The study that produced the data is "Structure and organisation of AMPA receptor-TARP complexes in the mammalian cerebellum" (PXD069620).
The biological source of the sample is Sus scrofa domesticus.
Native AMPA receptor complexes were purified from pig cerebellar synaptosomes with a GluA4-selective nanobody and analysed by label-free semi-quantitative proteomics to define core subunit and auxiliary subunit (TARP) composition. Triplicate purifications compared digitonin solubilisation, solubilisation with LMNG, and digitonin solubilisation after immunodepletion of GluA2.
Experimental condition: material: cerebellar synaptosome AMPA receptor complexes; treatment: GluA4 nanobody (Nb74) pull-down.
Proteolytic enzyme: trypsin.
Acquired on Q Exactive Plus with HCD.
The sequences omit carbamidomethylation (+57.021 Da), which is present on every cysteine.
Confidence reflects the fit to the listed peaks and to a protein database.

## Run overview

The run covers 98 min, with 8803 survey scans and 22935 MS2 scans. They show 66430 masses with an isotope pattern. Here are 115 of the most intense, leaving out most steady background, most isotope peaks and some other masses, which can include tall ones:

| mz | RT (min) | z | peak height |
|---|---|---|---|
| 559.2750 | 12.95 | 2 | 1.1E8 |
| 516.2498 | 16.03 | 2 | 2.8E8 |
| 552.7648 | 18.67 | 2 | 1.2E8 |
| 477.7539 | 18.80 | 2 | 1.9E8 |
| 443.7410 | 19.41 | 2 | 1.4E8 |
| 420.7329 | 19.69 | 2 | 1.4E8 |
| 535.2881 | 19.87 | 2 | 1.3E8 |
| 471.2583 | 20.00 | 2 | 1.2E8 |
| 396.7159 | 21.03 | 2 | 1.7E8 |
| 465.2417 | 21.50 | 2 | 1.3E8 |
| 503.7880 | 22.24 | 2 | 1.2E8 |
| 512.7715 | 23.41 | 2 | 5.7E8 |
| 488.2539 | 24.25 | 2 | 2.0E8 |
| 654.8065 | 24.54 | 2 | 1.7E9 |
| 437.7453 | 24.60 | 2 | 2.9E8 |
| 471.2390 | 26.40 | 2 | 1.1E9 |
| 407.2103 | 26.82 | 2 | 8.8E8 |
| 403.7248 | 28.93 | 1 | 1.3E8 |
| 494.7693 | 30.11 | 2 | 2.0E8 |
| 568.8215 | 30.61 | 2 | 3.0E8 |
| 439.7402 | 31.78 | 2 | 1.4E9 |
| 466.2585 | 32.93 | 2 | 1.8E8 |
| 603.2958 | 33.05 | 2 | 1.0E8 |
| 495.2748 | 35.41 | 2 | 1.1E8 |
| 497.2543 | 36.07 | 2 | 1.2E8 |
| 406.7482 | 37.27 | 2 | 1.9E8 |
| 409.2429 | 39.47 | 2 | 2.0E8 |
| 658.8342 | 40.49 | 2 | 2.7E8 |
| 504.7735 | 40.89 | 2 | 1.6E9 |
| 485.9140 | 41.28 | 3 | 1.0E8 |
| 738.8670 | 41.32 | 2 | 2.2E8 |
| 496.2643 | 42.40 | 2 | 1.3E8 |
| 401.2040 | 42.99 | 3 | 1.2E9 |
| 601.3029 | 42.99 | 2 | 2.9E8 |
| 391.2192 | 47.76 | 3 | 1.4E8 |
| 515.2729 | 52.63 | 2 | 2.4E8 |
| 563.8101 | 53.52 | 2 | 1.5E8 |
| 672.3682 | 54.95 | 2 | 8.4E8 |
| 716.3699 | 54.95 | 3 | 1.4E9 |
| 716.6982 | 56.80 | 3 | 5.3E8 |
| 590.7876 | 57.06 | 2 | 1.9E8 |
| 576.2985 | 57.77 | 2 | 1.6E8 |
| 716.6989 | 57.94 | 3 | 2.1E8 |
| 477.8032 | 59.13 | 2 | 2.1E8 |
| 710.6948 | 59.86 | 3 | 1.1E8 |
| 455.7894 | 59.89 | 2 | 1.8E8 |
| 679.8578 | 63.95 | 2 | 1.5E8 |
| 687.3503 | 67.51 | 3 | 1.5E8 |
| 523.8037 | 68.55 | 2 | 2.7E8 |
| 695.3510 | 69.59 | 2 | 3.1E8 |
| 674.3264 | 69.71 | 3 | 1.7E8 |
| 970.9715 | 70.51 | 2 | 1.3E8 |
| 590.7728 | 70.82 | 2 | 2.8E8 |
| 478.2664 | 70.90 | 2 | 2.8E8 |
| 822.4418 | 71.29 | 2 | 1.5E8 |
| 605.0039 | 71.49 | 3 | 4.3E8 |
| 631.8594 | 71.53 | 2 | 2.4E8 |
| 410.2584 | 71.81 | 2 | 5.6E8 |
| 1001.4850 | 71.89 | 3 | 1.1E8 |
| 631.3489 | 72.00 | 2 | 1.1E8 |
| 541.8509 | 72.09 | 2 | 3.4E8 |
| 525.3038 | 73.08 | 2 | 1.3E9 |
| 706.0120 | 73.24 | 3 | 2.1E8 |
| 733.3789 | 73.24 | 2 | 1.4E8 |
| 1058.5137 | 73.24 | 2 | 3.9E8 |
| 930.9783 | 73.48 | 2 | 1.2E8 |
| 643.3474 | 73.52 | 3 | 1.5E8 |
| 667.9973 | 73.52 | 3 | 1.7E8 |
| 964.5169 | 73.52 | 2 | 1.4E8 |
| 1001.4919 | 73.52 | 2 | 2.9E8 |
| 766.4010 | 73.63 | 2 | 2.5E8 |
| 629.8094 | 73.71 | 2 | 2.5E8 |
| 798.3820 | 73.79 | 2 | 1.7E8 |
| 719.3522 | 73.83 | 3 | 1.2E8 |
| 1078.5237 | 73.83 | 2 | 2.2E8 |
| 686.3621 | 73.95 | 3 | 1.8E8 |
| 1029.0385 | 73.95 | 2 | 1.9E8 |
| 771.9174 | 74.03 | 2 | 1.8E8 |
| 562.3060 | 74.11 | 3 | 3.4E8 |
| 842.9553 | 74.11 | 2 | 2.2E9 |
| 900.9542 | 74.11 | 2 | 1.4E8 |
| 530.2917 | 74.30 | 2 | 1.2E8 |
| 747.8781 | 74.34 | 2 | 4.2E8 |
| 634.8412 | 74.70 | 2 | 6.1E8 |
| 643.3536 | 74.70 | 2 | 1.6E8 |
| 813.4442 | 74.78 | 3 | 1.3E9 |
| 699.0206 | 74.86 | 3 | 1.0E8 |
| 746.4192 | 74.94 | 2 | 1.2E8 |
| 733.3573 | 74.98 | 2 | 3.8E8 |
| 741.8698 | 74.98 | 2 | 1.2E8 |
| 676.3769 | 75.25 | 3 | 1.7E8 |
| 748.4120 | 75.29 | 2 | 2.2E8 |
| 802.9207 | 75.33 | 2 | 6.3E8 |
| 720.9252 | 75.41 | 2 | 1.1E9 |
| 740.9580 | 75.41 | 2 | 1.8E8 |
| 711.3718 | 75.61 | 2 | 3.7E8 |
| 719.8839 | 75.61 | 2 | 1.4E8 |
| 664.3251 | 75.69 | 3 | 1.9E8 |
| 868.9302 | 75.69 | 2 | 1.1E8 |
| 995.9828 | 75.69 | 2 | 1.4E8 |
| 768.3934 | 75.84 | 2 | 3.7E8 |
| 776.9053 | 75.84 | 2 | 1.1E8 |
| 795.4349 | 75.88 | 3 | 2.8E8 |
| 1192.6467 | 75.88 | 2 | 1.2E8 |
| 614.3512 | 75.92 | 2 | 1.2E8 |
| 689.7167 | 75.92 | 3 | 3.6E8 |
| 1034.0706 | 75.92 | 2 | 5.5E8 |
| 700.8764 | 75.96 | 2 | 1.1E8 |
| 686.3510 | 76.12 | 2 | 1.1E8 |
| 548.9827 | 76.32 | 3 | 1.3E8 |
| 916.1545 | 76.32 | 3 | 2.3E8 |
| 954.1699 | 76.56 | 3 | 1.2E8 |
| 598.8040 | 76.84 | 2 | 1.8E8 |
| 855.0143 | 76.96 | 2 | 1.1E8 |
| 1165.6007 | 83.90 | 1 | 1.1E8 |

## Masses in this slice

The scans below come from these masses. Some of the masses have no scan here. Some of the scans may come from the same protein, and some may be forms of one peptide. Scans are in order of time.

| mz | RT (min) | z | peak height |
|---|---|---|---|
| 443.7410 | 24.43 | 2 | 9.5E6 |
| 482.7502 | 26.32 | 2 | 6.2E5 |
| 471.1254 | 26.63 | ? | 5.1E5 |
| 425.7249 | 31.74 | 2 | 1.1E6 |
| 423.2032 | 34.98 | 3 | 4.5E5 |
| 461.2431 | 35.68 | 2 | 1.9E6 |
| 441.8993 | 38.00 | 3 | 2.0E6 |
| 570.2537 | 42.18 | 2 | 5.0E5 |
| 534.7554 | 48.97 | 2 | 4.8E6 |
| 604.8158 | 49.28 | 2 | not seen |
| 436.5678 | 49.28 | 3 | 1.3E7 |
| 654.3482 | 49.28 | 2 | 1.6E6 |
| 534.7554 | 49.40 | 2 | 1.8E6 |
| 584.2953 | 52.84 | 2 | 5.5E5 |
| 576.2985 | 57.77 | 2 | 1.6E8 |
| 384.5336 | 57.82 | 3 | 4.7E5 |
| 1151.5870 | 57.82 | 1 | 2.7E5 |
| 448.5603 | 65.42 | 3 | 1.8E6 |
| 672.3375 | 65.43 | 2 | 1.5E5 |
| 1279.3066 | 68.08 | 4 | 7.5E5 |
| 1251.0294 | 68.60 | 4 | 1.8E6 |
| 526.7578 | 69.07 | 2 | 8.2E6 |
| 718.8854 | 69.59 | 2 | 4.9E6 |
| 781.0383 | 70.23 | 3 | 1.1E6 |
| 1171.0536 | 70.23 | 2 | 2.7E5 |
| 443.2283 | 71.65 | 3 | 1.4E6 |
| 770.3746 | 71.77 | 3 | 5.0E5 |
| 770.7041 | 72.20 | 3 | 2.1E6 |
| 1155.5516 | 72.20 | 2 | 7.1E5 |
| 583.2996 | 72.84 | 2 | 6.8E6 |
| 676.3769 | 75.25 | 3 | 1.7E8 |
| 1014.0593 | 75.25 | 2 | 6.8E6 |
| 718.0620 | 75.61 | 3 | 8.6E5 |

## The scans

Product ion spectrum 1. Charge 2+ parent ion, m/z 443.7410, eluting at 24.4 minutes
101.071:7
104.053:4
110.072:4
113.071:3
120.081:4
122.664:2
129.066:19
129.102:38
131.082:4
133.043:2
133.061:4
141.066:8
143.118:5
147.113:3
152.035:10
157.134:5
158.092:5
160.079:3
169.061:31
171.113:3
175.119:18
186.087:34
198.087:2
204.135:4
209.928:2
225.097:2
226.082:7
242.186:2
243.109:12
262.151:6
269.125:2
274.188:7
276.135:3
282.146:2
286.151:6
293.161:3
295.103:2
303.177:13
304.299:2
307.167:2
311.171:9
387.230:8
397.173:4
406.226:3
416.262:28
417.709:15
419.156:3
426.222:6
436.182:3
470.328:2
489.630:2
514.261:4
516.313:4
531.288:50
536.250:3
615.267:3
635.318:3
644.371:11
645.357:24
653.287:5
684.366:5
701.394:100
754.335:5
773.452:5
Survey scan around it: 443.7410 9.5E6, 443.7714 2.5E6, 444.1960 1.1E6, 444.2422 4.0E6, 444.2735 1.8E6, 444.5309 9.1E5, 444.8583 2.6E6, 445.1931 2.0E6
Peak labels:
ion	m/z
y(1) +R	175.119
y(2) +Q	303.177
y(3) +I	416.262
y(4) +D	531.288
y(5) +I	644.371
y(6) +G	701.394
b(2) +GQ	186.087
b(3) +G	243.109
y(2)-NH3	286.151
y(4)-NH3	514.261
y(6)-NH3	684.366
y(7)-H2O²⁺	406.226
b(2)-NH3	169.061
b(3)-H2O	225.097
b(3)-NH3	226.082
a(2)	158.092
internal GI-CO	143.118
internal GI	171.113
imm(Q)	101.071
Leading candidate: GQGIDIQR
Reliability: 99%
Protein: Glutamate receptor (GRIA1, A0A8D1UTC3)

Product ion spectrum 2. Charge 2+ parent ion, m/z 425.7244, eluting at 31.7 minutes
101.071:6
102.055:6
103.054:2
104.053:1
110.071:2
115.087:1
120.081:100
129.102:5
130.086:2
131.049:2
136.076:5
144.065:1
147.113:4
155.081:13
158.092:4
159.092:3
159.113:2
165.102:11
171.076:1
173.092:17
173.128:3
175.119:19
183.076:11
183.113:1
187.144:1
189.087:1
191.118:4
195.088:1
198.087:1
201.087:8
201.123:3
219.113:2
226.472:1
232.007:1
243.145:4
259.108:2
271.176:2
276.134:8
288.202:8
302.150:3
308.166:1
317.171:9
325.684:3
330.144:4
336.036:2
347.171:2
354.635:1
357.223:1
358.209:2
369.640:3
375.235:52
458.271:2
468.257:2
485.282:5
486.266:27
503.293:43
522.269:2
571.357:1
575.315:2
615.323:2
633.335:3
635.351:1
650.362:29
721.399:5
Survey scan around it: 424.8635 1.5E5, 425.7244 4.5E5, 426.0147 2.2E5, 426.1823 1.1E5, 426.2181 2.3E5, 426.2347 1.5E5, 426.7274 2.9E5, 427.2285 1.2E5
Peak labels:
ion	m/z
y(1) +R	175.119
y(2) +L	288.202
y(3) +S	375.235
y(4) +Q	503.293
y(5) +F	650.362
y(5)²⁺	325.684
y(6) +A	721.399
b(2) +EA	201.087
y(1)-NH3	158.092
y(2)-NH3	271.176
y(3)-H2O	357.223
y(3)-NH3	358.209
y(4)-H2O	485.282
y(4)-NH3	486.266
y(4)-H2O²⁺	243.145
y(5)-NH3	633.335
y(5)-NH3²⁺	317.171
b(2)-H2O	183.076
b(3)-H2O	330.144
a(1)	102.055
a(2)	173.092
internal SL-CO	173.128
internal SL-H2O	183.113
internal AF-CO	191.118
internal SL	201.123
internal AF	219.113
internal FQ	276.134
internal AFQ	347.171
imm(Q)	101.071
imm(F)	120.081
Leading candidate: EAFQSLR
Reliability: 99%
Protein: Glutamate receptor (GRIA1, A0A8D1UTC3)

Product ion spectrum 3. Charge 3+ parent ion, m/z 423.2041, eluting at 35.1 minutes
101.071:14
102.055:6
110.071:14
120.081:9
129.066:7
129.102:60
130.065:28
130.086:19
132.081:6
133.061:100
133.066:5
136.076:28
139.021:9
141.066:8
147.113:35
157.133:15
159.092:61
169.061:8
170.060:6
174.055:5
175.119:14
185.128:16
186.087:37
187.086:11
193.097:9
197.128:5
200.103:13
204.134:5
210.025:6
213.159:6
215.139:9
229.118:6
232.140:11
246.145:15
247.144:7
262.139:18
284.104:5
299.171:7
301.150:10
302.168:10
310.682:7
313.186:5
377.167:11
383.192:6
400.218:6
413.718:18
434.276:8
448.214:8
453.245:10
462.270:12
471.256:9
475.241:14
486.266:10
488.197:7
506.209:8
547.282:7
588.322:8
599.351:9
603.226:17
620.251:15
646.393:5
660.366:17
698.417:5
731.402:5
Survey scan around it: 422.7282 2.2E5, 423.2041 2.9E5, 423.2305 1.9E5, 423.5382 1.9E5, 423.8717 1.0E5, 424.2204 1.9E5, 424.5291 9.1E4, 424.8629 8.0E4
Peak labels:
ion	m/z
y(1) +K	147.113
y(2) +D	262.139
y(3) +D	377.167
y(4) +E	506.209
y(5) +N	620.251
b(4)	462.270
y(1)-H2O	129.102
y(1)-NH3	130.086
y(4)-H2O	488.197
y(5)-NH3	603.226
a(4)	434.276
imm(E)	102.055
imm(Y)	136.076
imm(W)	159.092
Leading candidate: KIGYWNEDDK
Reliability: 99%
Protein: Glutamate receptor (GRIA1, A0A8D1UTC3)

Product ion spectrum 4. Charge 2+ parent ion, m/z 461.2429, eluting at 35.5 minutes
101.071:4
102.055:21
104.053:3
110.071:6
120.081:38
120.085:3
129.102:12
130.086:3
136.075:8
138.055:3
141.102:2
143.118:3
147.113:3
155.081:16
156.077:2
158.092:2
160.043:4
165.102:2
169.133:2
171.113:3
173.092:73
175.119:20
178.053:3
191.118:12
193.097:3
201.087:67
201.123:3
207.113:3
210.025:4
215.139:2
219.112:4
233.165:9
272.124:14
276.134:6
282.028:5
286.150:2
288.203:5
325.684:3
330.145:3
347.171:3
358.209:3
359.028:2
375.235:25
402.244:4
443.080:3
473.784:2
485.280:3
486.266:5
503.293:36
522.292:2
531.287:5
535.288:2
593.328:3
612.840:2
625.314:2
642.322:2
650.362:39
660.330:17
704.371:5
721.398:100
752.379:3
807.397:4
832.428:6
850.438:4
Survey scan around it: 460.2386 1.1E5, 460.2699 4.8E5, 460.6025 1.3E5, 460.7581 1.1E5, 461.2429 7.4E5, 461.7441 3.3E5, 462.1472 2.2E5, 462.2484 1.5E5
Compared with scan 2, this peptide measures about 71.04 Da heavier. Shared peaks include scan 2's y(1), y(2), y(3), y(4), y(5), y(5)²⁺ and y(6). Moved by the same mass: scan 2's b(2) to 272.124 (b(3) here).
Peak labels:
ion	m/z
y(1) +R	175.119
y(2) +L	288.203
y(3) +S	375.235
y(4) +Q	503.293
y(5) +F	650.362
y(5)²⁺	325.684
y(6) +A	721.398
y(7) +E	850.438
b(2) +AE	201.087
b(3) +A	272.124
y(1)-NH3	158.092
y(3)-NH3	358.209
y(4)-H2O	485.280
y(4)-NH3	486.266
y(6)-NH3	704.371
y(7)-H2O	832.428
a(2)	173.092
internal AF-CO	191.118
internal SL	201.123
internal AF	219.112
internal FQ	276.134
internal AFQ	347.171
imm(Q)	101.071
imm(E)	102.055
imm(F)	120.081
Leading candidate: AEAFQSLR
Reliability: 99%
Protein: Glutamate receptor (GRIA1, A0A8D1UTC3)

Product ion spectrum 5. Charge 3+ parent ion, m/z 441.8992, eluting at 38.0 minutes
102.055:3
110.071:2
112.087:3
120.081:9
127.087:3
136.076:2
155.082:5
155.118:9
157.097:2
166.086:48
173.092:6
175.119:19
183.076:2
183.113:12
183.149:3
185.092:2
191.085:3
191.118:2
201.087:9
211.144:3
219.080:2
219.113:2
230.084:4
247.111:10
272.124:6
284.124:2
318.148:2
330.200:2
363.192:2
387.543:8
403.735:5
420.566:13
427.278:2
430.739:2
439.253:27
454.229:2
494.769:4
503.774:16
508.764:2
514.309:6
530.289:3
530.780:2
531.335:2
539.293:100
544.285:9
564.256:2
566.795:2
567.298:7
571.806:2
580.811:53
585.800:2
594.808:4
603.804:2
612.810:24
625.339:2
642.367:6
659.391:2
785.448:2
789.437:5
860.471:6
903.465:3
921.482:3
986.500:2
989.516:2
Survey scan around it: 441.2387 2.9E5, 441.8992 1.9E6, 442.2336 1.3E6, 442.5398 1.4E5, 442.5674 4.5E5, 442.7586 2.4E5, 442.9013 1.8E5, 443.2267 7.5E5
Peak labels:
ion	m/z
y(1) +R	175.119
y(4) +SLR	531.335
y(5) +Q	659.391
y(5)²⁺	330.200
y(6)²⁺ +F	403.735
y(7)²⁺ +A	439.253
y(8)²⁺ +E	503.774
y(9)²⁺ +A	539.293
y(10)²⁺ +M(+15.99)	612.810
b(2) +VM(+15.99)	247.111
b(3) +A	318.148
y(3)-NH3	427.278
y(4)-NH3	514.309
y(5)-NH3	642.367
y(6)-NH3	789.437
y(7)-NH3	860.471
y(7)-NH3²⁺	430.739
y(8)-NH3	989.516
y(8)-H2O²⁺	494.769
y(9)-H2O²⁺	530.289
y(9)-NH3²⁺	530.780
y(10)-CH4SO²⁺	580.811
y(10)-H2O²⁺	603.804
b(2)-CH4SO	183.113
b(5)-CH4SO	454.229
a(2)	219.113
prec-CH4SO³⁺	420.566
internal AE-CO	173.092
internal AE-H2O	183.076
internal M(+15.99)A-CO	191.085
internal AE	201.087
internal M(+15.99)A	219.080
internal AEA	272.124
imm(E)	102.055
imm(R-NH3)	112.087
imm(F)	120.081
Leading candidate: VM(+15.99)AEAFQSLRR
Reliability: 99%
Protein: Glutamate receptor (GRIA1, A0A8D1UTC3)

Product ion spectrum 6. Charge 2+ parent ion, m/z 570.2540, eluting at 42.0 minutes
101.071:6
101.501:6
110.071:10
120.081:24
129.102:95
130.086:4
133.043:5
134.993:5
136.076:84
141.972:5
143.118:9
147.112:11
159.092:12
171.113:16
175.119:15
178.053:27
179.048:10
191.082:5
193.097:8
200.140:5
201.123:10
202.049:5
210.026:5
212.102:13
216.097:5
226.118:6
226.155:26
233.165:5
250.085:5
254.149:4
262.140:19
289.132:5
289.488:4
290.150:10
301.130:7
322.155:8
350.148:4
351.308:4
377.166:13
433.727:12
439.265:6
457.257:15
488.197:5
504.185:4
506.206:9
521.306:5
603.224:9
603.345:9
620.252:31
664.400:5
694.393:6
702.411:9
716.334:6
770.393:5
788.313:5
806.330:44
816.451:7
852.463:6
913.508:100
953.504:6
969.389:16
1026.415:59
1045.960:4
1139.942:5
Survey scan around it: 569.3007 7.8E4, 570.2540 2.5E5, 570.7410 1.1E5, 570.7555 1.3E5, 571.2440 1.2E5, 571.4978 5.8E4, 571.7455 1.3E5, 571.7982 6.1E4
Against scan 3, this peptide measures about 128.10 Da lighter. Shared peaks include scan 3's y(1), y(2), y(3), y(4) and y(5).
Peak labels:
ion	m/z
y(1) +K	147.112
y(2) +D	262.140
y(3) +D	377.166
y(4) +E	506.206
y(5) +N	620.252
y(6) +W	806.330
y(7) +Y	969.389
y(8) +G	1026.415
b(2) +IG	171.113
y(1)-H2O	129.102
y(1)-NH3	130.086
y(4)-H2O	488.197
y(5)-NH3	603.224
y(6)-H2O	788.313
a(2)	143.118
imm(Y)	136.076
imm(W)	159.092
Leading candidate: IGYWNEDDK
Reliability: 99%
Protein: Glutamate receptor (GRIA1, A0A8D1UTC3)

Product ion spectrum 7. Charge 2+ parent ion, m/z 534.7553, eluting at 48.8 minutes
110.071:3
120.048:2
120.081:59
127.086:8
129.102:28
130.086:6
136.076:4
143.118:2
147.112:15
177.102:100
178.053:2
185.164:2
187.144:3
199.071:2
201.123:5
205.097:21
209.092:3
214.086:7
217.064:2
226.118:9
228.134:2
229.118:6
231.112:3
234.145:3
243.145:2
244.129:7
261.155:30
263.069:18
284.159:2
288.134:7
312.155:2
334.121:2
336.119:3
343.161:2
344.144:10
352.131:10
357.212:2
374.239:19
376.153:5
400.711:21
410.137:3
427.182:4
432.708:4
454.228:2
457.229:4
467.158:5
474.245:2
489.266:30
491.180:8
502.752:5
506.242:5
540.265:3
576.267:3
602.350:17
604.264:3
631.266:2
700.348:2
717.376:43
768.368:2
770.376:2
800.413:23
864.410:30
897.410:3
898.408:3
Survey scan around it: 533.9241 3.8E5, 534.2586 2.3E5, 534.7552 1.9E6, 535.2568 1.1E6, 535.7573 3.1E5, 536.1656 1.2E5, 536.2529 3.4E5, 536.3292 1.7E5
Peak labels:
ion	m/z
y(1) +K	147.112
y(2) +N	261.155
y(3) +L	374.239
y(4) +D	489.266
y(5) +I	602.350
y(6) +D	717.376
y(7) +M(+15.99)	864.410
y(7)²⁺	432.708
y(8)²⁺ +F	506.242
b(2) +GF	205.097
b(3) +M(+15.99)	352.131
b(4) +D	467.158
y(1)-H2O	129.102
y(1)-NH3	130.086
y(2)-H2O	243.145
y(2)-NH3	244.129
y(3)-NH3	357.212
y(6)-NH3	700.348
y(7)-CH4SO	800.413
y(7)-CH4SO²⁺	400.711
y(8)-CH4SO²⁺	474.245
b(3)-CH4SO	288.134
b(3)-H2O	334.121
a(2)	177.102
prec-CH4SO²⁺	502.752
internal DI-CO	201.123
internal LN	228.134
internal DI	229.118
internal M(+15.99)D	263.069
internal DLN	343.161
internal DID	344.144
internal M(+15.99)DI	376.153
internal FM(+15.99)D	410.137
internal DIDL	457.229
internal M(+15.99)DID	491.180
imm(F)	120.081
Leading candidate: GFM(+15.99)DIDLNK
Reliability: 99%
Protein: Glutamate receptor (GRIA1, A0A8D1UTC3)

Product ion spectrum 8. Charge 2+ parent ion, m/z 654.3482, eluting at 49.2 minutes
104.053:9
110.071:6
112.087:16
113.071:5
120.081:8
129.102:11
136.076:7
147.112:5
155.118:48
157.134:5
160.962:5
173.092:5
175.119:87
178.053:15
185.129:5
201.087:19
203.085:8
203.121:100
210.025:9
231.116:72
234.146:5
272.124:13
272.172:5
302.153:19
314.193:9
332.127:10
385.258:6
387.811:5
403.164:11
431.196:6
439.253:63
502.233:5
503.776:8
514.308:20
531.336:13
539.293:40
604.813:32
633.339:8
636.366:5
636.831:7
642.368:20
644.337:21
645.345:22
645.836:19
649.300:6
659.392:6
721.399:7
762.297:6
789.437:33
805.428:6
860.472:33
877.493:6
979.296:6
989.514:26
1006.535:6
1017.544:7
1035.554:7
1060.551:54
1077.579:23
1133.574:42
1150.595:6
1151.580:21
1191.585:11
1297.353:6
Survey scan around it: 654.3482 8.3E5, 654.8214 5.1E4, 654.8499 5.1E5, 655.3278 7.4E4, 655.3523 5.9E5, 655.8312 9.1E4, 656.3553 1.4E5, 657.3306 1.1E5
Compared with scan 5, this peptide measures about 15.99 Da lighter. Recurring here: scan 5's y(1), y(4), y(5), y(7)²⁺, y(8)²⁺ and y(9)²⁺. Shifted by that mass, divided by the ion's charge: scan 5's b(2) to 231.116, b(3) to 302.153, y(10)²⁺ to 604.813.
Peak labels:
ion	m/z
y(1) +R	175.119
y(4) +SLR	531.336
y(5) +Q	659.392
y(7) +AF	877.493
y(7)²⁺	439.253
y(8) +E	1006.535
y(8)²⁺	503.776
y(9) +A	1077.579
y(9)²⁺	539.293
y(10)²⁺ +M	604.813
b(2) +VM	231.116
b(3) +A	302.153
b(4) +E	431.196
b(5) +A	502.233
b(6) +F	649.300
b(10)	1133.574
y(2)-NH3	314.193
y(4)-NH3	514.308
y(5)-NH3	642.368
y(6)-NH3	789.437
y(7)-NH3	860.472
y(8)-NH3	989.514
y(9)-NH3	1060.551
y(10)-NH3	1191.585
a(2)	203.121
prec-H2O²⁺	645.345
prec-NH3²⁺	645.836
internal AE-CO	173.092
internal AE	201.087
internal MA	203.085
internal AEA	272.124
internal MAE	332.127
internal MAEA	403.164
imm(M)	104.053
imm(R-NH3)	112.087
imm(F)	120.081
Leading candidate: VMAEAFQSLRR
Reliability: 99%
Protein: Glutamate receptor (GRIA1, A0A8D1UTC3)

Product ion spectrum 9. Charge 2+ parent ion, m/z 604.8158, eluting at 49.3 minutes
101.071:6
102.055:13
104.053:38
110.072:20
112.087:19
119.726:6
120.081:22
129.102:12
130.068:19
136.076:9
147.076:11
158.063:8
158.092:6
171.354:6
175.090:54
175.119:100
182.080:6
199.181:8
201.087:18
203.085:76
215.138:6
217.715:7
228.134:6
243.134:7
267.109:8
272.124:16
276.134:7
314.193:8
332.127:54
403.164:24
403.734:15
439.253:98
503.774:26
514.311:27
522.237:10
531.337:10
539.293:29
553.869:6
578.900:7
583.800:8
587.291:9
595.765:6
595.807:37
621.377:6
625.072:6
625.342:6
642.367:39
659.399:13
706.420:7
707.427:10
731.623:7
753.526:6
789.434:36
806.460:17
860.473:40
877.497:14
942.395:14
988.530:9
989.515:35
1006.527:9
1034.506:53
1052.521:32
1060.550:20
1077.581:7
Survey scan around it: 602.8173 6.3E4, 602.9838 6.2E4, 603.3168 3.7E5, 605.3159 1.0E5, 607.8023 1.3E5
Against scan 8, the neutral mass is about 99.06 Da lighter. Shared peaks include that scan's y(1), y(4), y(5), y(7), y(7)²⁺, y(8)²⁺, y(9) and y(9)²⁺. Moved by the same mass: that scan's b(3) to 203.085 (b(2) here), b(4) to 332.127 (b(3) here), b(5) to 403.164 (b(4) here), b(10) to 1034.506 (b(9) here).
Peak labels:
ion	m/z
y(1) +R	175.119
y(4) +SLR	531.337
y(5) +Q	659.399
y(6) +F	806.460
y(6)²⁺	403.734
y(7) +A	877.497
y(7)²⁺	439.253
y(8)²⁺ +E	503.774
y(9) +A	1077.581
y(9)²⁺	539.293
b(2) +MA	203.085
b(3) +E	332.127
b(4) +A	403.164
b(9)	1034.506
y(1)-NH3	158.092
y(2)-NH3	314.193
y(4)-NH3	514.311
y(5)-NH3	642.367
y(6)-NH3	789.434
y(7)-NH3	860.473
y(8)-H2O	988.530
y(8)-NH3	989.515
y(9)-NH3	1060.550
a(2)	175.090
prec-H2O²⁺	595.807
internal AE	201.087
internal AEA	272.124
internal FQ	276.134
imm(Q)	101.071
imm(E)	102.055
imm(M)	104.053
imm(R-NH3)	112.087
imm(F)	120.081
Leading candidate: MAEAFQSLRR
Reliability: 99%
Protein: Glutamate receptor (GRIA1, A0A8D1UTC3)

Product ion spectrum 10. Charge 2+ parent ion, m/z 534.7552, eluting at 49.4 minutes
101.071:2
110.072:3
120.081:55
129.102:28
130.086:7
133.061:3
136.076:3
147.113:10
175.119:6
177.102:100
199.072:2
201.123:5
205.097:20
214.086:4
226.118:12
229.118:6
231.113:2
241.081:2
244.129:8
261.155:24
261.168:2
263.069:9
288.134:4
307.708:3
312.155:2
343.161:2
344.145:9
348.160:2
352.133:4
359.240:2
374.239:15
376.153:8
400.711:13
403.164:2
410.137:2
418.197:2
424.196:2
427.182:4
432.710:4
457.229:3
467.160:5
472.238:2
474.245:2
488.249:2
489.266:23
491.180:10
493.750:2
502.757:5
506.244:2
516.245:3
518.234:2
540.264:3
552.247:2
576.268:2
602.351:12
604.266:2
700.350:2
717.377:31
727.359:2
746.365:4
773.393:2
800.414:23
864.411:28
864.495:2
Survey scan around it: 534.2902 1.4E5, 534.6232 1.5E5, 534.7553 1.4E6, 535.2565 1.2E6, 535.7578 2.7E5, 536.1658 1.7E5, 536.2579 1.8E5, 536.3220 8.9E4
The same precursor as scan 7. The peaks in common include scan 7's y(2), y(3), y(4), y(5), y(6), y(7), y(7)²⁺ and y(8)²⁺.
Peak labels:
ion	m/z
y(1) +K	147.113
y(2) +N	261.155
y(3) +L	374.239
y(4) +D	489.266
y(5) +I	602.351
y(6) +D	717.377
y(7) +M(+15.99)	864.411
y(7)²⁺	432.710
y(8)²⁺ +F	506.244
b(2) +GF	205.097
b(3) +M(+15.99)	352.133
b(4) +D	467.160
y(1)-H2O	129.102
y(1)-NH3	130.086
y(2)-NH3	244.129
y(4)-NH3	472.238
y(6)-NH3	700.350
y(7)-CH4SO	800.414
y(7)-CH4SO²⁺	400.711
y(7)-NH3²⁺	424.196
y(8)-CH4SO²⁺	474.245
b(3)-CH4SO	288.134
b(4)-CH4SO	403.164
b(5)-CH4SO	516.245
a(2)	177.102
prec-CH4SO²⁺	502.757
internal DI-CO	201.123
internal DI	229.118
internal M(+15.99)D	263.069
internal DLN	343.161
internal DID	344.145
internal M(+15.99)DI	376.153
internal FM(+15.99)D	410.137
internal DIDL	457.229
internal M(+15.99)DID	491.180
imm(F)	120.081
Leading candidate: GFM(+15.99)DIDLNK
Reliability: 99%
Protein: Glutamate receptor (GRIA1, A0A8D1UTC3)

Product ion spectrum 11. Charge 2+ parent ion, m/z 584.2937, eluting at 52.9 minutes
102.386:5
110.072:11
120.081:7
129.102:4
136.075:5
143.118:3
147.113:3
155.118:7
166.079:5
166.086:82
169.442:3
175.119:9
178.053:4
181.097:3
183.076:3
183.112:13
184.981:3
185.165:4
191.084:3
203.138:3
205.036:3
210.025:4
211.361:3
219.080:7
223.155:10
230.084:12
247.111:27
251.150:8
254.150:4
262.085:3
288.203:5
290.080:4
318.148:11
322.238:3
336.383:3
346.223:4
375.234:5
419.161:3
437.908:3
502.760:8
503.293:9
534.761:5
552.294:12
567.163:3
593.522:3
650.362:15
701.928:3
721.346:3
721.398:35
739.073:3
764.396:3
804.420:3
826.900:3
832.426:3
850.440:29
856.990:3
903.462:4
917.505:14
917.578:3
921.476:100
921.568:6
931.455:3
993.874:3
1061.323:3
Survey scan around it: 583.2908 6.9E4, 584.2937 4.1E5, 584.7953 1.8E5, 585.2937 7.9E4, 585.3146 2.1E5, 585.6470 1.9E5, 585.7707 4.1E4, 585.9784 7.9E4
Relative to scan 5, this peptide measures about 156.10 Da lighter. Shared peaks include that scan's b(2), b(3) and y(1). Shifted by that mass, divided by the ion's charge: scan 5's y(4) to 375.234 (y(3) here), y(5) to 503.293 (y(4) here), y(10)²⁺ to 534.761 (y(9)²⁺ here).
Peak labels:
ion	m/z
y(1) +R	175.119
y(2) +L	288.203
y(3) +S	375.234
y(4) +Q	503.293
y(5) +F	650.362
y(6) +A	721.398
y(7) +E	850.440
y(8) +A	921.476
y(9)²⁺ +M(+15.99)	534.761
b(2) +VM(+15.99)	247.111
b(3) +A	318.148
y(7)-H2O	832.426
y(8)-H2O	903.462
y(9)-CH4SO²⁺	502.760
b(2)-CH4SO	183.112
b(3)-CH4SO	254.150
prec-CH4SO²⁺	552.294
internal M(+15.99)A-CO	191.084
internal M(+15.99)A	219.080
internal M(+15.99)AEA	419.161
imm(F)	120.081
Leading candidate: VM(+15.99)AEAFQSLR
Reliability: 99%
Protein: Glutamate receptor (GRIA1, A0A8D1UTC3)

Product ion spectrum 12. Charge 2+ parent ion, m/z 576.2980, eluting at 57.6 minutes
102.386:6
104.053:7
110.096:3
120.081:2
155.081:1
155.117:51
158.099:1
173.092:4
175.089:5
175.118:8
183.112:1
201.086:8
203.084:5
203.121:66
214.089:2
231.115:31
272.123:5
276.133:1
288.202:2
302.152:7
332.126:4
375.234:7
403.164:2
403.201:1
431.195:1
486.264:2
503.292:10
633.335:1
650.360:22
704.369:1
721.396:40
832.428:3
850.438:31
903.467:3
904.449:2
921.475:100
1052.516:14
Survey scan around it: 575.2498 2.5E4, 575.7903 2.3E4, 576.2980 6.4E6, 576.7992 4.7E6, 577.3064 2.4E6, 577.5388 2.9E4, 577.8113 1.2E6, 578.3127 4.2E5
Relative to scan 11, the neutral mass is about 15.99 Da lighter. The peaks in common include scan 11's y(1), y(2), y(3), y(4), y(5), y(6), y(7) and y(8). Shifted by that mass: that scan's b(2) to 231.115, b(3) to 302.152.
Peak labels:
ion	m/z
y(1) +R	175.118
y(2) +L	288.202
y(3) +S	375.234
y(4) +Q	503.292
y(5) +F	650.360
y(6) +A	721.396
y(7) +E	850.438
y(8) +A	921.475
y(9) +M	1052.516
b(2) +VM	231.115
b(3) +A	302.152
b(4) +E	431.195
y(4)-NH3	486.264
y(5)-NH3	633.335
y(6)-NH3	704.369
y(7)-H2O	832.428
y(8)-H2O	903.467
y(8)-NH3	904.449
a(2)	203.121
a(4)	403.201
internal AE-CO	173.092
internal MA-CO	175.089
internal AE	201.086
internal MA	203.084
internal AEA	272.123
internal FQ	276.133
internal MAE	332.126
internal MAEA	403.164
imm(M)	104.053
imm(F)	120.081
Leading candidate: VMAEAFQSLR
Reliability: 99%
Protein: Glutamate receptor (GRIA1, A0A8D1UTC3)

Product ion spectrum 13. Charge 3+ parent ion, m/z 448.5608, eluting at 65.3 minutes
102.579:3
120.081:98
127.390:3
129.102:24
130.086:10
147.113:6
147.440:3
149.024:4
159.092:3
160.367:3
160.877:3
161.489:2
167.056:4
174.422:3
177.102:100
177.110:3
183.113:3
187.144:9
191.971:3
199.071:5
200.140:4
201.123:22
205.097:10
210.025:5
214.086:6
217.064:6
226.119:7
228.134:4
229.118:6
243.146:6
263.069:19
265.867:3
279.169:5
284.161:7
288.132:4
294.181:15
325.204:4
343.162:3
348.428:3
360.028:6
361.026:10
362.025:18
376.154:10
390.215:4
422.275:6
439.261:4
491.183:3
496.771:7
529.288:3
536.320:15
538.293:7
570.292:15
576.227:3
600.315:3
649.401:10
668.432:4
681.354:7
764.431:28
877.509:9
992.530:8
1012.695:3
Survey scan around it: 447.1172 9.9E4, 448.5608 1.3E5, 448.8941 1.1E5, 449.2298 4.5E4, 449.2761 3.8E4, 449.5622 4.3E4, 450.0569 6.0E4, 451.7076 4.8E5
Compared with scan 7, the neutral mass is about 275.16 Da heavier. The peaks in common include scan 7's b(2) and y(1). Shifted by that mass: scan 7's y(2) to 536.320 (y(4) here), y(3) to 649.401 (y(5) here), y(4) to 764.431 (y(6) here), y(5) to 877.509 (y(7) here), y(6) to 992.530 (y(8) here).
Peak labels:
ion	m/z
y(1) +K	147.113
y(2) +F	294.181
y(3) +K	422.275
y(4) +N	536.320
y(5) +L	649.401
y(5)²⁺	325.204
y(6) +D	764.431
y(7) +I	877.509
y(7)²⁺	439.261
y(8) +D	992.530
y(8)²⁺	496.771
y(9)²⁺ +M(+15.99)	570.292
b(2) +GF	205.097
y(1)-H2O	129.102
y(1)-NH3	130.086
y(9)-CH4SO²⁺	538.293
b(3)-CH4SO	288.132
a(2)	177.102
internal LN-CO	200.140
internal DI-CO	201.123
internal LN	228.134
internal DI	229.118
internal NK	243.146
internal M(+15.99)D	263.069
internal DLN	343.162
internal M(+15.99)DI	376.154
internal NKF	390.215
internal M(+15.99)DID	491.183
imm(F)	120.081
Leading candidate: GFM(+15.99)DIDLNKFK
Reliability: 99%
Protein: Glutamate receptor (GRIA1, A0A8D1UTC3)

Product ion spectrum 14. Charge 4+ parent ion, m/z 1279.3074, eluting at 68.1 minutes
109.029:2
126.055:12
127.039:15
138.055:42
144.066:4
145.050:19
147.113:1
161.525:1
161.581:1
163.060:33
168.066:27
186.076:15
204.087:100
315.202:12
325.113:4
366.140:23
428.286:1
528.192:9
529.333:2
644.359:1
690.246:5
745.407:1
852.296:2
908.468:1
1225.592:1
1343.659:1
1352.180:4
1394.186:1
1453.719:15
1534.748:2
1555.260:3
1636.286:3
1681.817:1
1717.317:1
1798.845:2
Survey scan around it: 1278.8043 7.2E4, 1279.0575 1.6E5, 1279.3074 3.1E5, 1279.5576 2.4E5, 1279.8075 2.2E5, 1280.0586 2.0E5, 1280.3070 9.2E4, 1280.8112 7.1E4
Peak labels:
ion	m/z
y(1) +K	147.113
y(3) +PA	315.202
y(4) +I	428.286
y(5) +T	529.333
y(6) +D	644.359
y(7) +T	745.407
y(8) +Y	908.468
HexNAc fragment oxonium	138.055
HexNAc fragment oxonium	144.066
HexNAc-2H2O oxonium	168.066
HexNAc-H2O oxonium	186.076
HexNAc oxonium	204.087
HexHexNAc oxonium	366.140
Hex2HexNAc oxonium	528.192
Y1²⁺	1352.180
Y2²⁺	1453.719
Y3²⁺	1534.748
Leading candidate: FKESGANVTGFQLVNYTDTIPAK, glycosylated (about 2612 Da of glycan, composition uncertain), taking the precursor as the M+2 isotope peak
Reliability: 90%
Protein: Glutamate receptor (GRIA1, A0A8D1UTC3)

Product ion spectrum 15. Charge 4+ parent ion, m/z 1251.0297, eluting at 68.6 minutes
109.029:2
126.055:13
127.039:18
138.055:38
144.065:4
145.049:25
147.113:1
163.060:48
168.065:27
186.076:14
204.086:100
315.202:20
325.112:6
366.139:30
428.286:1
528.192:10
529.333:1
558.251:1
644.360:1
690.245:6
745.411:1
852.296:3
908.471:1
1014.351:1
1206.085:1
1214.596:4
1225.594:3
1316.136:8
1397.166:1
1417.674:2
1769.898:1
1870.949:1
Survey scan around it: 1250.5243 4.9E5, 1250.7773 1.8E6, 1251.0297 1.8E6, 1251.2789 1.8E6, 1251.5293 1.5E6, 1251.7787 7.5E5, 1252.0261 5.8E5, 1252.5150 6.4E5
Peak labels:
ion	m/z
y(1) +K	147.113
y(3) +PA	315.202
y(4) +I	428.286
y(5) +T	529.333
y(6) +D	644.360
y(7) +T	745.411
y(8) +Y	908.471
b(6)	558.251
HexNAc fragment oxonium	138.055
HexNAc fragment oxonium	144.065
HexNAc-2H2O oxonium	168.065
HexNAc-H2O oxonium	186.076
HexNAc oxonium	204.086
HexHexNAc oxonium	366.139
Hex2HexNAc oxonium	528.192
Y1²⁺	1214.596
Y2²⁺	1316.136
Y3²⁺	1397.166
Leading candidate: ESGANVTGFQLVNYTDTIPAK plus an N-glycan near 2774 Da; its composition is open, taking the precursor as the M+2 isotope peak
Reliability: 90%
Protein: Glutamate receptor (GRIA1, A0A8D1UTC3)

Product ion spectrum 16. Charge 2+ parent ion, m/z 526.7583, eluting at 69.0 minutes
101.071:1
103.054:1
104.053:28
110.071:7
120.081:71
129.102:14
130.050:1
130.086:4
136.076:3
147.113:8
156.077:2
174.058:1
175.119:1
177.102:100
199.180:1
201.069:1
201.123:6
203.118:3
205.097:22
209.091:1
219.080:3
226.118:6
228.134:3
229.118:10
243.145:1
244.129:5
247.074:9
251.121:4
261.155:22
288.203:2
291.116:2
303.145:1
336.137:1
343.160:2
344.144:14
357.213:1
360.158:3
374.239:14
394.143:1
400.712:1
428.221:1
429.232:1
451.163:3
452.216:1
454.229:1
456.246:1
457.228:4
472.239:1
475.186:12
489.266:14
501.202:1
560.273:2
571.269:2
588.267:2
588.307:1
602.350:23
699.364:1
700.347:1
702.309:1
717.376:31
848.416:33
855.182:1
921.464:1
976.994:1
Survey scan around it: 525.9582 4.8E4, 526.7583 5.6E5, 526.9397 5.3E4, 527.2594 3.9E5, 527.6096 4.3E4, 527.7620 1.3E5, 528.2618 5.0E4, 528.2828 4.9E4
Compared with scan 10, this peptide measures about 15.99 Da lighter. Shared peaks include scan 10's b(2), y(1), y(2), y(3), y(4), y(5) and y(6). Shifted by that mass: that scan's b(3) to 336.137, b(4) to 451.163, y(7) to 848.416.
Peak labels:
ion	m/z
y(1) +K	147.113
y(2) +N	261.155
y(3) +L	374.239
y(4) +D	489.266
y(5) +I	602.350
y(6) +D	717.376
y(7) +M	848.416
b(2) +GF	205.097
b(3) +M	336.137
b(4) +D	451.163
y(1)-H2O	129.102
y(1)-NH3	130.086
y(2)-H2O	243.145
y(2)-NH3	244.129
y(3)-NH3	357.213
y(4)-NH3	472.239
y(6)-H2O	699.364
y(6)-NH3	700.347
a(2)	177.102
internal DI-CO	201.123
internal MD-CO	219.080
internal LN	228.134
internal DI	229.118
internal MD	247.074
internal DLN	343.160
internal DID	344.144
internal MDI	360.158
internal FMD	394.143
internal IDLN	456.246
internal DIDL	457.228
internal MDID	475.186
imm(M)	104.053
imm(F)	120.081
Leading candidate: GFMDIDLNK
Reliability: 99%
Protein: Glutamate receptor (GRIA1, A0A8D1UTC3)

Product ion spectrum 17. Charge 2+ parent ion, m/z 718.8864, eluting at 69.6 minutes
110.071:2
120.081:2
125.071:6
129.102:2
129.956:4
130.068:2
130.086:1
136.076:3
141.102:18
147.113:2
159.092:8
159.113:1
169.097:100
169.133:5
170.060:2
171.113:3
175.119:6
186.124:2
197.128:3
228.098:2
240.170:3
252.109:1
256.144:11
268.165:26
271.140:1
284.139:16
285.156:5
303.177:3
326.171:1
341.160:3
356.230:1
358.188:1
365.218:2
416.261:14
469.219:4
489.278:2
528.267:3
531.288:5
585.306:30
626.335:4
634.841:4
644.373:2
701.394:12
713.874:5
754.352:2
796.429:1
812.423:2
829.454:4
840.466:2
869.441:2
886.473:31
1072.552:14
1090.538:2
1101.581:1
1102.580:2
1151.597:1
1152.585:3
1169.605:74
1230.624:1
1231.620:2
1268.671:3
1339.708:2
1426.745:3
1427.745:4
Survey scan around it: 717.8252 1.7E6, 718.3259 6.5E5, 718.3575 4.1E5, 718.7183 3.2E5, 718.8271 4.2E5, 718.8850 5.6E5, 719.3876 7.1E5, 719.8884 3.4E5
Relative to scan 1, this peptide measures about 550.29 Da heavier. The peaks in common include that scan's y(1), y(2), y(3), y(4), y(5) and y(6).
Peak labels:
ion	m/z
y(1) +R	175.119
y(2) +Q	303.177
y(3) +I	416.261
y(4) +D	531.288
y(5) +I	644.373
y(6) +G	701.394
y(7) +Q	829.454
y(8) +G	886.473
y(9) +W	1072.552
y(10) +P	1169.605
y(10)²⁺	585.306
y(11) +V	1268.671
y(11)²⁺	634.841
y(12) +A	1339.708
b(2) +PA	169.097
b(3) +V	268.165
b(4) +P	365.218
y(7)-NH3	812.423
y(8)-NH3	869.441
y(9)-NH3²⁺	528.267
y(10)-H2O	1151.597
y(10)-NH3	1152.585
a(2)	141.102
a(3)	240.170
internal VP-CO	169.133
internal AV	171.113
internal VP	197.128
internal PW-CO	256.144
internal PW	284.139
internal PWG	341.160
internal PWGQ	469.219
imm(W)	159.092
Leading candidate: PAVPWGQGIDIQR
Reliability: 99%
Protein: Glutamate receptor (GRIA1, A0A8D1UTC3)

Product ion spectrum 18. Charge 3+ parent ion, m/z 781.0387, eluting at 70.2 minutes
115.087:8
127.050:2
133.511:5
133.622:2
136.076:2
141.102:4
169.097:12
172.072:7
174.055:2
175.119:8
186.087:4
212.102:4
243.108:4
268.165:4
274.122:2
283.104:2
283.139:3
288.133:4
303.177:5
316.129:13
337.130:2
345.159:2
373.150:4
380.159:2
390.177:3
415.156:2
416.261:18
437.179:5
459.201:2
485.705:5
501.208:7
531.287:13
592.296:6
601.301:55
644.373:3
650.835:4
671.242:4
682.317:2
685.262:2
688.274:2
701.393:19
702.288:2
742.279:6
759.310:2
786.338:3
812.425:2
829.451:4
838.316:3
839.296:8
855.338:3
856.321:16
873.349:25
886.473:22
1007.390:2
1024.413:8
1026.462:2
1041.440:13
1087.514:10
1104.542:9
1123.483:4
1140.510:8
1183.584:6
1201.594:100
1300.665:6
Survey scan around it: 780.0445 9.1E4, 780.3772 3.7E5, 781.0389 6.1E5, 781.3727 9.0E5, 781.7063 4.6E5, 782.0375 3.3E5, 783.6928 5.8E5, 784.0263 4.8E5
Against scan 17, this peptide measures about 904.34 Da heavier. Recurring here: scan 17's y(1), y(2), y(3), y(4), y(5), y(6), y(7) and y(8).
Peak labels:
ion	m/z
y(1) +R	175.119
y(2) +Q	303.177
y(3) +I	416.261
y(4) +D	531.287
y(5) +I	644.373
y(6) +G	701.393
y(7) +Q	829.451
y(8) +G	886.473
y(9) +W(+31.99)	1104.542
y(10) +P	1201.594
y(10)²⁺	601.301
y(11) +V	1300.665
y(11)²⁺	650.835
b(2) +GN	172.072
b(3) +A	243.108
b(5) +GD	415.156
b(7) +CL	688.274
b(8) +A	759.310
b(9) +N	873.349
b(11) +PA	1041.440
b(12) +V	1140.510
y(7)-NH3	812.425
y(9)-NH3	1087.514
y(10)-H2O	1183.584
y(10)-H2O²⁺	592.296
b(4)-NH3	283.104
b(7)-NH3	671.242
b(8)-NH3	742.279
b(9)-H2O	855.338
b(9)-NH3	856.321
b(11)-NH3	1024.413
b(12)-NH3	1123.483
internal PA-CO	141.102
internal PA	169.097
internal NA	186.087
internal NP	212.102
internal PAV	268.165
internal CL	274.122
internal ANP	283.139
internal PW(+31.99)-CO	288.133
internal PW(+31.99)	316.129
internal CLA	345.159
internal PW(+31.99)G	373.150
internal CLAN	459.201
internal PW(+31.99)GQ	501.208
Leading candidate: GNAGDCLANPAVPW(+31.99)GQGIDIQR
Reliability: 90%
Protein: Glutamate receptor (GRIA1, A0A8D1UTC3)

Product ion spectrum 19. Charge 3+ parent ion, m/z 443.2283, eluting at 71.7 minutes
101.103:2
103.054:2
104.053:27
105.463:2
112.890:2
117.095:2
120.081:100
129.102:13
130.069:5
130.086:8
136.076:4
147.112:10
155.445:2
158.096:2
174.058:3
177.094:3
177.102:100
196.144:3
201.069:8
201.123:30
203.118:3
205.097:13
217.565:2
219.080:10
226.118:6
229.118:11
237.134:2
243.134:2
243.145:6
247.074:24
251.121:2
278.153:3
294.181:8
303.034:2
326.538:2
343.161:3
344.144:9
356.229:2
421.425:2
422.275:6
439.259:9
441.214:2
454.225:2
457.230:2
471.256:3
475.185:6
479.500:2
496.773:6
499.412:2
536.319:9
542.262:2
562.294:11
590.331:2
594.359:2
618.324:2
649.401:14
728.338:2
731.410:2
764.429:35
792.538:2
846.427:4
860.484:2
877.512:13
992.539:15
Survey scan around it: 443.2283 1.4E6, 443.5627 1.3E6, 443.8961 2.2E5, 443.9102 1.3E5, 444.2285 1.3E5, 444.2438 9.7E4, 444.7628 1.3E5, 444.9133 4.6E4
Relative to scan 13, this peptide measures about 16.00 Da lighter. Shared peaks include scan 13's y(3), y(4), y(5), y(6), y(7), y(7)²⁺, y(8) and y(8)²⁺. Shifted by that mass, divided by the ion's charge: that scan's y(9)²⁺ to 562.294.
Peak labels:
ion	m/z
y(1) +K	147.112
y(2) +F	294.181
y(3) +K	422.275
y(4) +N	536.319
y(5) +L	649.401
y(6) +D	764.429
y(7) +I	877.512
y(7)²⁺	439.259
y(8) +D	992.539
y(8)²⁺	496.773
y(9)²⁺ +M	562.294
b(2) +GF	205.097
y(1)-H2O	129.102
y(1)-NH3	130.086
y(7)-NH3	860.484
a(2)	177.102
internal DI-CO	201.123
internal MD-CO	219.080
internal DI	229.118
internal NK	243.145
internal MD	247.074
internal DLN	343.161
internal DID	344.144
internal LNK	356.229
internal DIDL	457.230
internal DLNK	471.256
internal MDID	475.185
imm(M)	104.053
imm(F)	120.081
Leading candidate: GFMDIDLNKFK
Reliability: 99%
Protein: Glutamate receptor (GRIA1, A0A8D1UTC3)

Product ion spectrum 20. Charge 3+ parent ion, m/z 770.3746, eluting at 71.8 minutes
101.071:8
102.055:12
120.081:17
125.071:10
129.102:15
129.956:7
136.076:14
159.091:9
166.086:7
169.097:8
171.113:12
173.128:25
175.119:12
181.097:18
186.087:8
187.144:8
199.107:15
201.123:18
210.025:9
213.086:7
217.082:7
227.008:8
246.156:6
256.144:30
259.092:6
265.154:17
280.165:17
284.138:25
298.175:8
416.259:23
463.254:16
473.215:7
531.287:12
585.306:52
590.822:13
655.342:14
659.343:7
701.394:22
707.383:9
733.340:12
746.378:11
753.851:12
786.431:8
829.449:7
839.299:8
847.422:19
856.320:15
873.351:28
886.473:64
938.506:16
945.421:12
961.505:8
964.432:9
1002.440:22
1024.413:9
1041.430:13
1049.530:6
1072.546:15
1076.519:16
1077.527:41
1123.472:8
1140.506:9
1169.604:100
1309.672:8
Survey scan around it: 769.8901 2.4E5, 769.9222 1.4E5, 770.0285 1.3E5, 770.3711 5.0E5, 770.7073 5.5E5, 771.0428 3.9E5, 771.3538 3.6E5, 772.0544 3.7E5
Compared with scan 18, the neutral mass is about 31.99 Da lighter. Shared peaks include that scan's b(11), b(12), y(1), y(3), y(4), y(6), y(7) and y(8). Shifted by that mass, divided by the ion's charge: that scan's y(9) to 1072.546, y(10) to 1169.604, y(10)²⁺ to 585.306.
Peak labels:
ion	m/z
y(1) +R	175.119
y(3) +IQ	416.259
y(4) +D	531.287
y(6) +GI	701.394
y(7) +Q	829.449
y(8) +G	886.473
y(9) +W	1072.546
y(10) +P	1169.604
y(10)²⁺	585.306
b(9)	873.351
b(11) +PA	1041.430
b(12) +V	1140.506
b(9)-NH3	856.320
b(11)-NH3	1024.413
b(12)-NH3	1123.472
imm(Q)	101.071
imm(W)	159.091
Leading candidate: GNAGDCLANPAVPWGQGIDIQR
Reliability: 90%
Protein: Glutamate receptor (GRIA1, A0A8D1UTC3)

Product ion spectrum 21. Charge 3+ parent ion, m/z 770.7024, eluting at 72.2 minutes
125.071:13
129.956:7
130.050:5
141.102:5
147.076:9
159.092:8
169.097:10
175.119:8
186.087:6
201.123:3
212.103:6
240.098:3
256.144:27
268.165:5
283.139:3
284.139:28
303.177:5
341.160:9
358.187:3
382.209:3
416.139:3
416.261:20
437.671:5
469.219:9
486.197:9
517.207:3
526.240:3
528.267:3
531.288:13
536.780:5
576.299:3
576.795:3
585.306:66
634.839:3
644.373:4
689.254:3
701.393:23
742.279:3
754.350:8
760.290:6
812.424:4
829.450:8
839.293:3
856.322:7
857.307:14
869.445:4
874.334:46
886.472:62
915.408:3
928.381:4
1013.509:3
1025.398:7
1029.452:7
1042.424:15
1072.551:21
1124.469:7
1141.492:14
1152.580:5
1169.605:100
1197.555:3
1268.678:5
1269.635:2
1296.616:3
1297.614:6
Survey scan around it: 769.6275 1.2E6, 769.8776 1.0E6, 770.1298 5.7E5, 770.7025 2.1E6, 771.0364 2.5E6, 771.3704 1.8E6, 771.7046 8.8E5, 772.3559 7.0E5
Relative to scan 20, this peptide measures about 0.98 Da heavier. Recurring here: that scan's y(3), y(4), y(6), y(7), y(8), y(9), y(10) and y(10)²⁺. Shifted by that mass: that scan's b(9) to 874.334, b(11) to 1042.424, b(12) to 1141.492.
Peak labels:
ion	m/z
y(1) +R	175.119
y(2) +Q	303.177
y(3) +I	416.261
y(4) +D	531.288
y(5) +I	644.373
y(6) +G	701.393
y(7) +Q	829.450
y(8) +G	886.472
y(9) +W	1072.551
y(9)²⁺	536.780
y(10) +P	1169.605
y(10)²⁺	585.306
y(11) +V	1268.678
y(11)²⁺	634.839
b(5)	416.139
b(7) +CL	689.254
b(8) +A	760.290
b(9) +N	874.334
b(11) +PA	1042.424
b(12) +V	1141.492
y(7)-NH3	812.424
y(8)-NH3	869.445
y(9)-NH3²⁺	528.267
y(10)-NH3	1152.580
y(10)-H2O²⁺	576.299
y(10)-NH3²⁺	576.795
b(8)-H2O	742.279
b(9)-H2O	856.322
b(9)-NH3	857.307
b(11)-NH3	1025.398
b(12)-NH3	1124.469
internal PA-CO	141.102
internal PA	169.097
internal AN	186.087
internal NP	212.103
internal PW-CO	256.144
internal PAV	268.165
internal ANP	283.139
internal PW	284.139
internal PWG	341.160
internal NPAV	382.209
internal PWGQ	469.219
internal PWGQG	526.240
imm(W)	159.092
Leading candidate: GN(+0.98)AGDCLANPAVPWGQGIDIQR
Reliability: 95%
Protein: Glutamate receptor (GRIA1, A0A8D1UTC3)

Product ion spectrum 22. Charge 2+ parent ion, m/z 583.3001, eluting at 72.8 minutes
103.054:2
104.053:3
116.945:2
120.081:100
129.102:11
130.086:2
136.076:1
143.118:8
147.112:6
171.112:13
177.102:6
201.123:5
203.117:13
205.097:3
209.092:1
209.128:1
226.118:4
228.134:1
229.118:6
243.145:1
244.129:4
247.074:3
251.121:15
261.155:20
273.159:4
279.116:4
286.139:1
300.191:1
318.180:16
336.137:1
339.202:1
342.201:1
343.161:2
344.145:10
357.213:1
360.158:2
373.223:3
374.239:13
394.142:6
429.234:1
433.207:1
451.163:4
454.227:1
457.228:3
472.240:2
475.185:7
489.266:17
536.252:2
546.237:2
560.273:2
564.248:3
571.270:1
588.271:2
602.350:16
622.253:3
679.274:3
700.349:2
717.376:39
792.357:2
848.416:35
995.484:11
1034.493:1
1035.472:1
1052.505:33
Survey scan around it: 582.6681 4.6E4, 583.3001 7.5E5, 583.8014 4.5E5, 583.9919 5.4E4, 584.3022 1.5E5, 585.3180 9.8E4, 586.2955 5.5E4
Relative to scan 16, the neutral mass is about 113.08 Da heavier. Recurring here: scan 16's y(1), y(2), y(3), y(4), y(5), y(6) and y(7). Moved by the same mass: scan 16's b(2) to 318.180 (b(3) here), b(4) to 564.248 (b(5) here).
Peak labels:
ion	m/z
y(1) +K	147.112
y(2) +N	261.155
y(3) +L	374.239
y(4) +D	489.266
y(5) +I	602.350
y(6) +D	717.376
y(7) +M	848.416
y(8) +F	995.484
y(9) +G	1052.505
b(2) +LG	171.112
b(3) +F	318.180
b(5) +MD	564.248
b(7) +ID	792.357
y(1)-H2O	129.102
y(1)-NH3	130.086
y(2)-H2O	243.145
y(2)-NH3	244.129
y(3)-NH3	357.213
y(4)-NH3	472.240
y(6)-NH3	700.349
y(9)-H2O	1034.493
y(9)-NH3	1035.472
b(5)-H2O	546.237
a(2)	143.118
a(5)	536.252
internal GF-CO	177.102
internal DI-CO	201.123
internal GF	205.097
internal LN	228.134
internal DI	229.118
internal MD	247.074
internal FM-CO	251.121
internal FM	279.116
internal GFM	336.137
internal IDL	342.201
internal DLN	343.161
internal DID	344.145
internal MDI	360.158
internal FMD	394.142
internal GFMD	451.163
internal DIDL	457.228
internal MDID	475.185
imm(M)	104.053
imm(F)	120.081
Leading candidate: LGFMDIDLNK
Reliability: 99%
Protein: Glutamate receptor (GRIA1, A0A8D1UTC3)

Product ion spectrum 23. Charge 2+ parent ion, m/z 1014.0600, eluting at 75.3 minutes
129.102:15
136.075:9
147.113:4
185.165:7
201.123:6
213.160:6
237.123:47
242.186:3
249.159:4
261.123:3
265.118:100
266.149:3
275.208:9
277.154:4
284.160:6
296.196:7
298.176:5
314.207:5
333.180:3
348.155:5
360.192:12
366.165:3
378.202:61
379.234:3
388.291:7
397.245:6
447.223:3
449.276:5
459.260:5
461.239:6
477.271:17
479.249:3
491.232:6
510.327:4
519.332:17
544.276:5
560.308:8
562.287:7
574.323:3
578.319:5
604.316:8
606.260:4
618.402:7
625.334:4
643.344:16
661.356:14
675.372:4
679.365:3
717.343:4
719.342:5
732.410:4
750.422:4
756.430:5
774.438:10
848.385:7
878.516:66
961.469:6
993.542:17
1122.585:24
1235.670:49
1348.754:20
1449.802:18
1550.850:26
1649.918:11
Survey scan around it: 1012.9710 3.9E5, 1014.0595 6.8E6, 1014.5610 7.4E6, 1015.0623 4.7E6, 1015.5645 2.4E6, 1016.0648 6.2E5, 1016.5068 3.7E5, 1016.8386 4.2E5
Peak labels:
ion	m/z
y(1) +K	147.113
y(2) +K	275.208
y(3) +L	388.291
y(4) +M	519.332
y(5) +V	618.402
y(7) +PY	878.516
y(8) +D	993.542
y(9) +E	1122.585
y(10) +L	1235.670
y(11) +I	1348.754
y(12) +T	1449.802
y(13) +T	1550.850
y(14) +V	1649.918
b(2) +TY	265.118
b(3) +I	378.202
b(4) +V	477.271
b(5) +T	578.319
b(6) +T	679.365
y(1)-H2O	129.102
b(3)-H2O	360.192
b(4)-H2O	459.260
b(5)-H2O	560.308
b(6)-H2O	661.356
b(7)-H2O	774.438
a(2)	237.123
a(4)	449.276
internal IV-CO	185.165
internal VT	201.123
internal IV	213.160
internal LK	242.186
internal YI-CO	249.159
internal PY	261.123
internal YI	277.154
internal IVT-H2O	296.196
internal IVT	314.207
internal PYVM	491.232
internal PYVML	604.316
internal PYVMLK	732.410
imm(Y)	136.075
Leading candidate: TYIVTTILEDPYVMLKK
Reliability: 99%
Protein: Glutamate receptor (GRIA1, A0A8D1UTC3)

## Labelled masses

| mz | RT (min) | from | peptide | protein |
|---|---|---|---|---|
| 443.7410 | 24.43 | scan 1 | GQGIDIQR | GRIA1 |
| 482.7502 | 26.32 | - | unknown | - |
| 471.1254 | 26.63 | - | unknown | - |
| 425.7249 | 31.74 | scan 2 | EAFQSLR | GRIA1 |
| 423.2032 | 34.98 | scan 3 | KIGYWNEDDK | GRIA1 |
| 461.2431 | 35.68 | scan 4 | AEAFQSLR | GRIA1 |
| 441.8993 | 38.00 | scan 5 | VM(+15.99)AEAFQSLRR | GRIA1 |
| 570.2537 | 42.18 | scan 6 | IGYWNEDDK | GRIA1 |
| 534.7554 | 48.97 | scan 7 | GFM(+15.99)DIDLNK | GRIA1 |
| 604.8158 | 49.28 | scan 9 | MAEAFQSLRR | GRIA1 |
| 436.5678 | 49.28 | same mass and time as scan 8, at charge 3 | VMAEAFQSLRR | GRIA1 |
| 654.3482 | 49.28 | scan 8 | VMAEAFQSLRR | GRIA1 |
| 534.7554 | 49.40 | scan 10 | GFM(+15.99)DIDLNK | GRIA1 |
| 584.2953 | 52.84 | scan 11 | VM(+15.99)AEAFQSLR | GRIA1 |
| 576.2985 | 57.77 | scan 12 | VMAEAFQSLR | GRIA1 |
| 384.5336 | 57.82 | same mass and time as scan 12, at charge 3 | VMAEAFQSLR | GRIA1 |
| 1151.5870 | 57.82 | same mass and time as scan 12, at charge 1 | VMAEAFQSLR | GRIA1 |
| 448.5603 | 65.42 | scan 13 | GFM(+15.99)DIDLNKFK | GRIA1 |
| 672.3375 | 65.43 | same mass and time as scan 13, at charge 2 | GFM(+15.99)DIDLNKFK | GRIA1 |
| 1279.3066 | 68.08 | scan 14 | FKESGANVTGFQLVNYTDTIPAK with an N-glycan of about 2612 Da, composition not settled, taking the precursor as the M+2 isotope peak | GRIA1 |
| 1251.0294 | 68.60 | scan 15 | ESGANVTGFQLVNYTDTIPAK, glycosylated (about 2774 Da of glycan, composition uncertain), taking the precursor as the M+2 isotope peak | GRIA1 |
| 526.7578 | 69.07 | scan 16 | GFMDIDLNK | GRIA1 |
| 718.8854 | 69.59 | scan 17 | PAVPWGQGIDIQR | GRIA1 |
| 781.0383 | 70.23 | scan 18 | GNAGDCLANPAVPW(+31.99)GQGIDIQR | GRIA1 |
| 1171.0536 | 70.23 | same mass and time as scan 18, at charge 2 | GNAGDCLANPAVPW(+31.99)GQGIDIQR | GRIA1 |
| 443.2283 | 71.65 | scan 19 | GFMDIDLNKFK | GRIA1 |
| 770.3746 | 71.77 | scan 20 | GNAGDCLANPAVPWGQGIDIQR | GRIA1 |
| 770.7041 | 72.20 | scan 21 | GN(+0.98)AGDCLANPAVPWGQGIDIQR | GRIA1 |
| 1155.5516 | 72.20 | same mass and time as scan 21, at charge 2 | GN(+0.98)AGDCLANPAVPWGQGIDIQR | GRIA1 |
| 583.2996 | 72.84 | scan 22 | LGFMDIDLNK | GRIA1 |
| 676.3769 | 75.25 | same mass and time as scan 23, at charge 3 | TYIVTTILEDPYVMLKK | GRIA1 |
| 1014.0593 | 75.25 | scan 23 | TYIVTTILEDPYVMLKK | GRIA1 |
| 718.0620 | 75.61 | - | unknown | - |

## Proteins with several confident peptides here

- Scans 1, 2, 3, 4, 5, 6, 7, 8, 9, 10, 11, 12, 13, 14, 15, 16, 17, 18, 19, 20, 21, 22 and 23: 16 peptides of Glutamate receptor (GRIA1, A0A8D1UTC3). These scans cover residues 233-265, 299-309, 318-339, 378-387 and 408-424 of its 906 residues.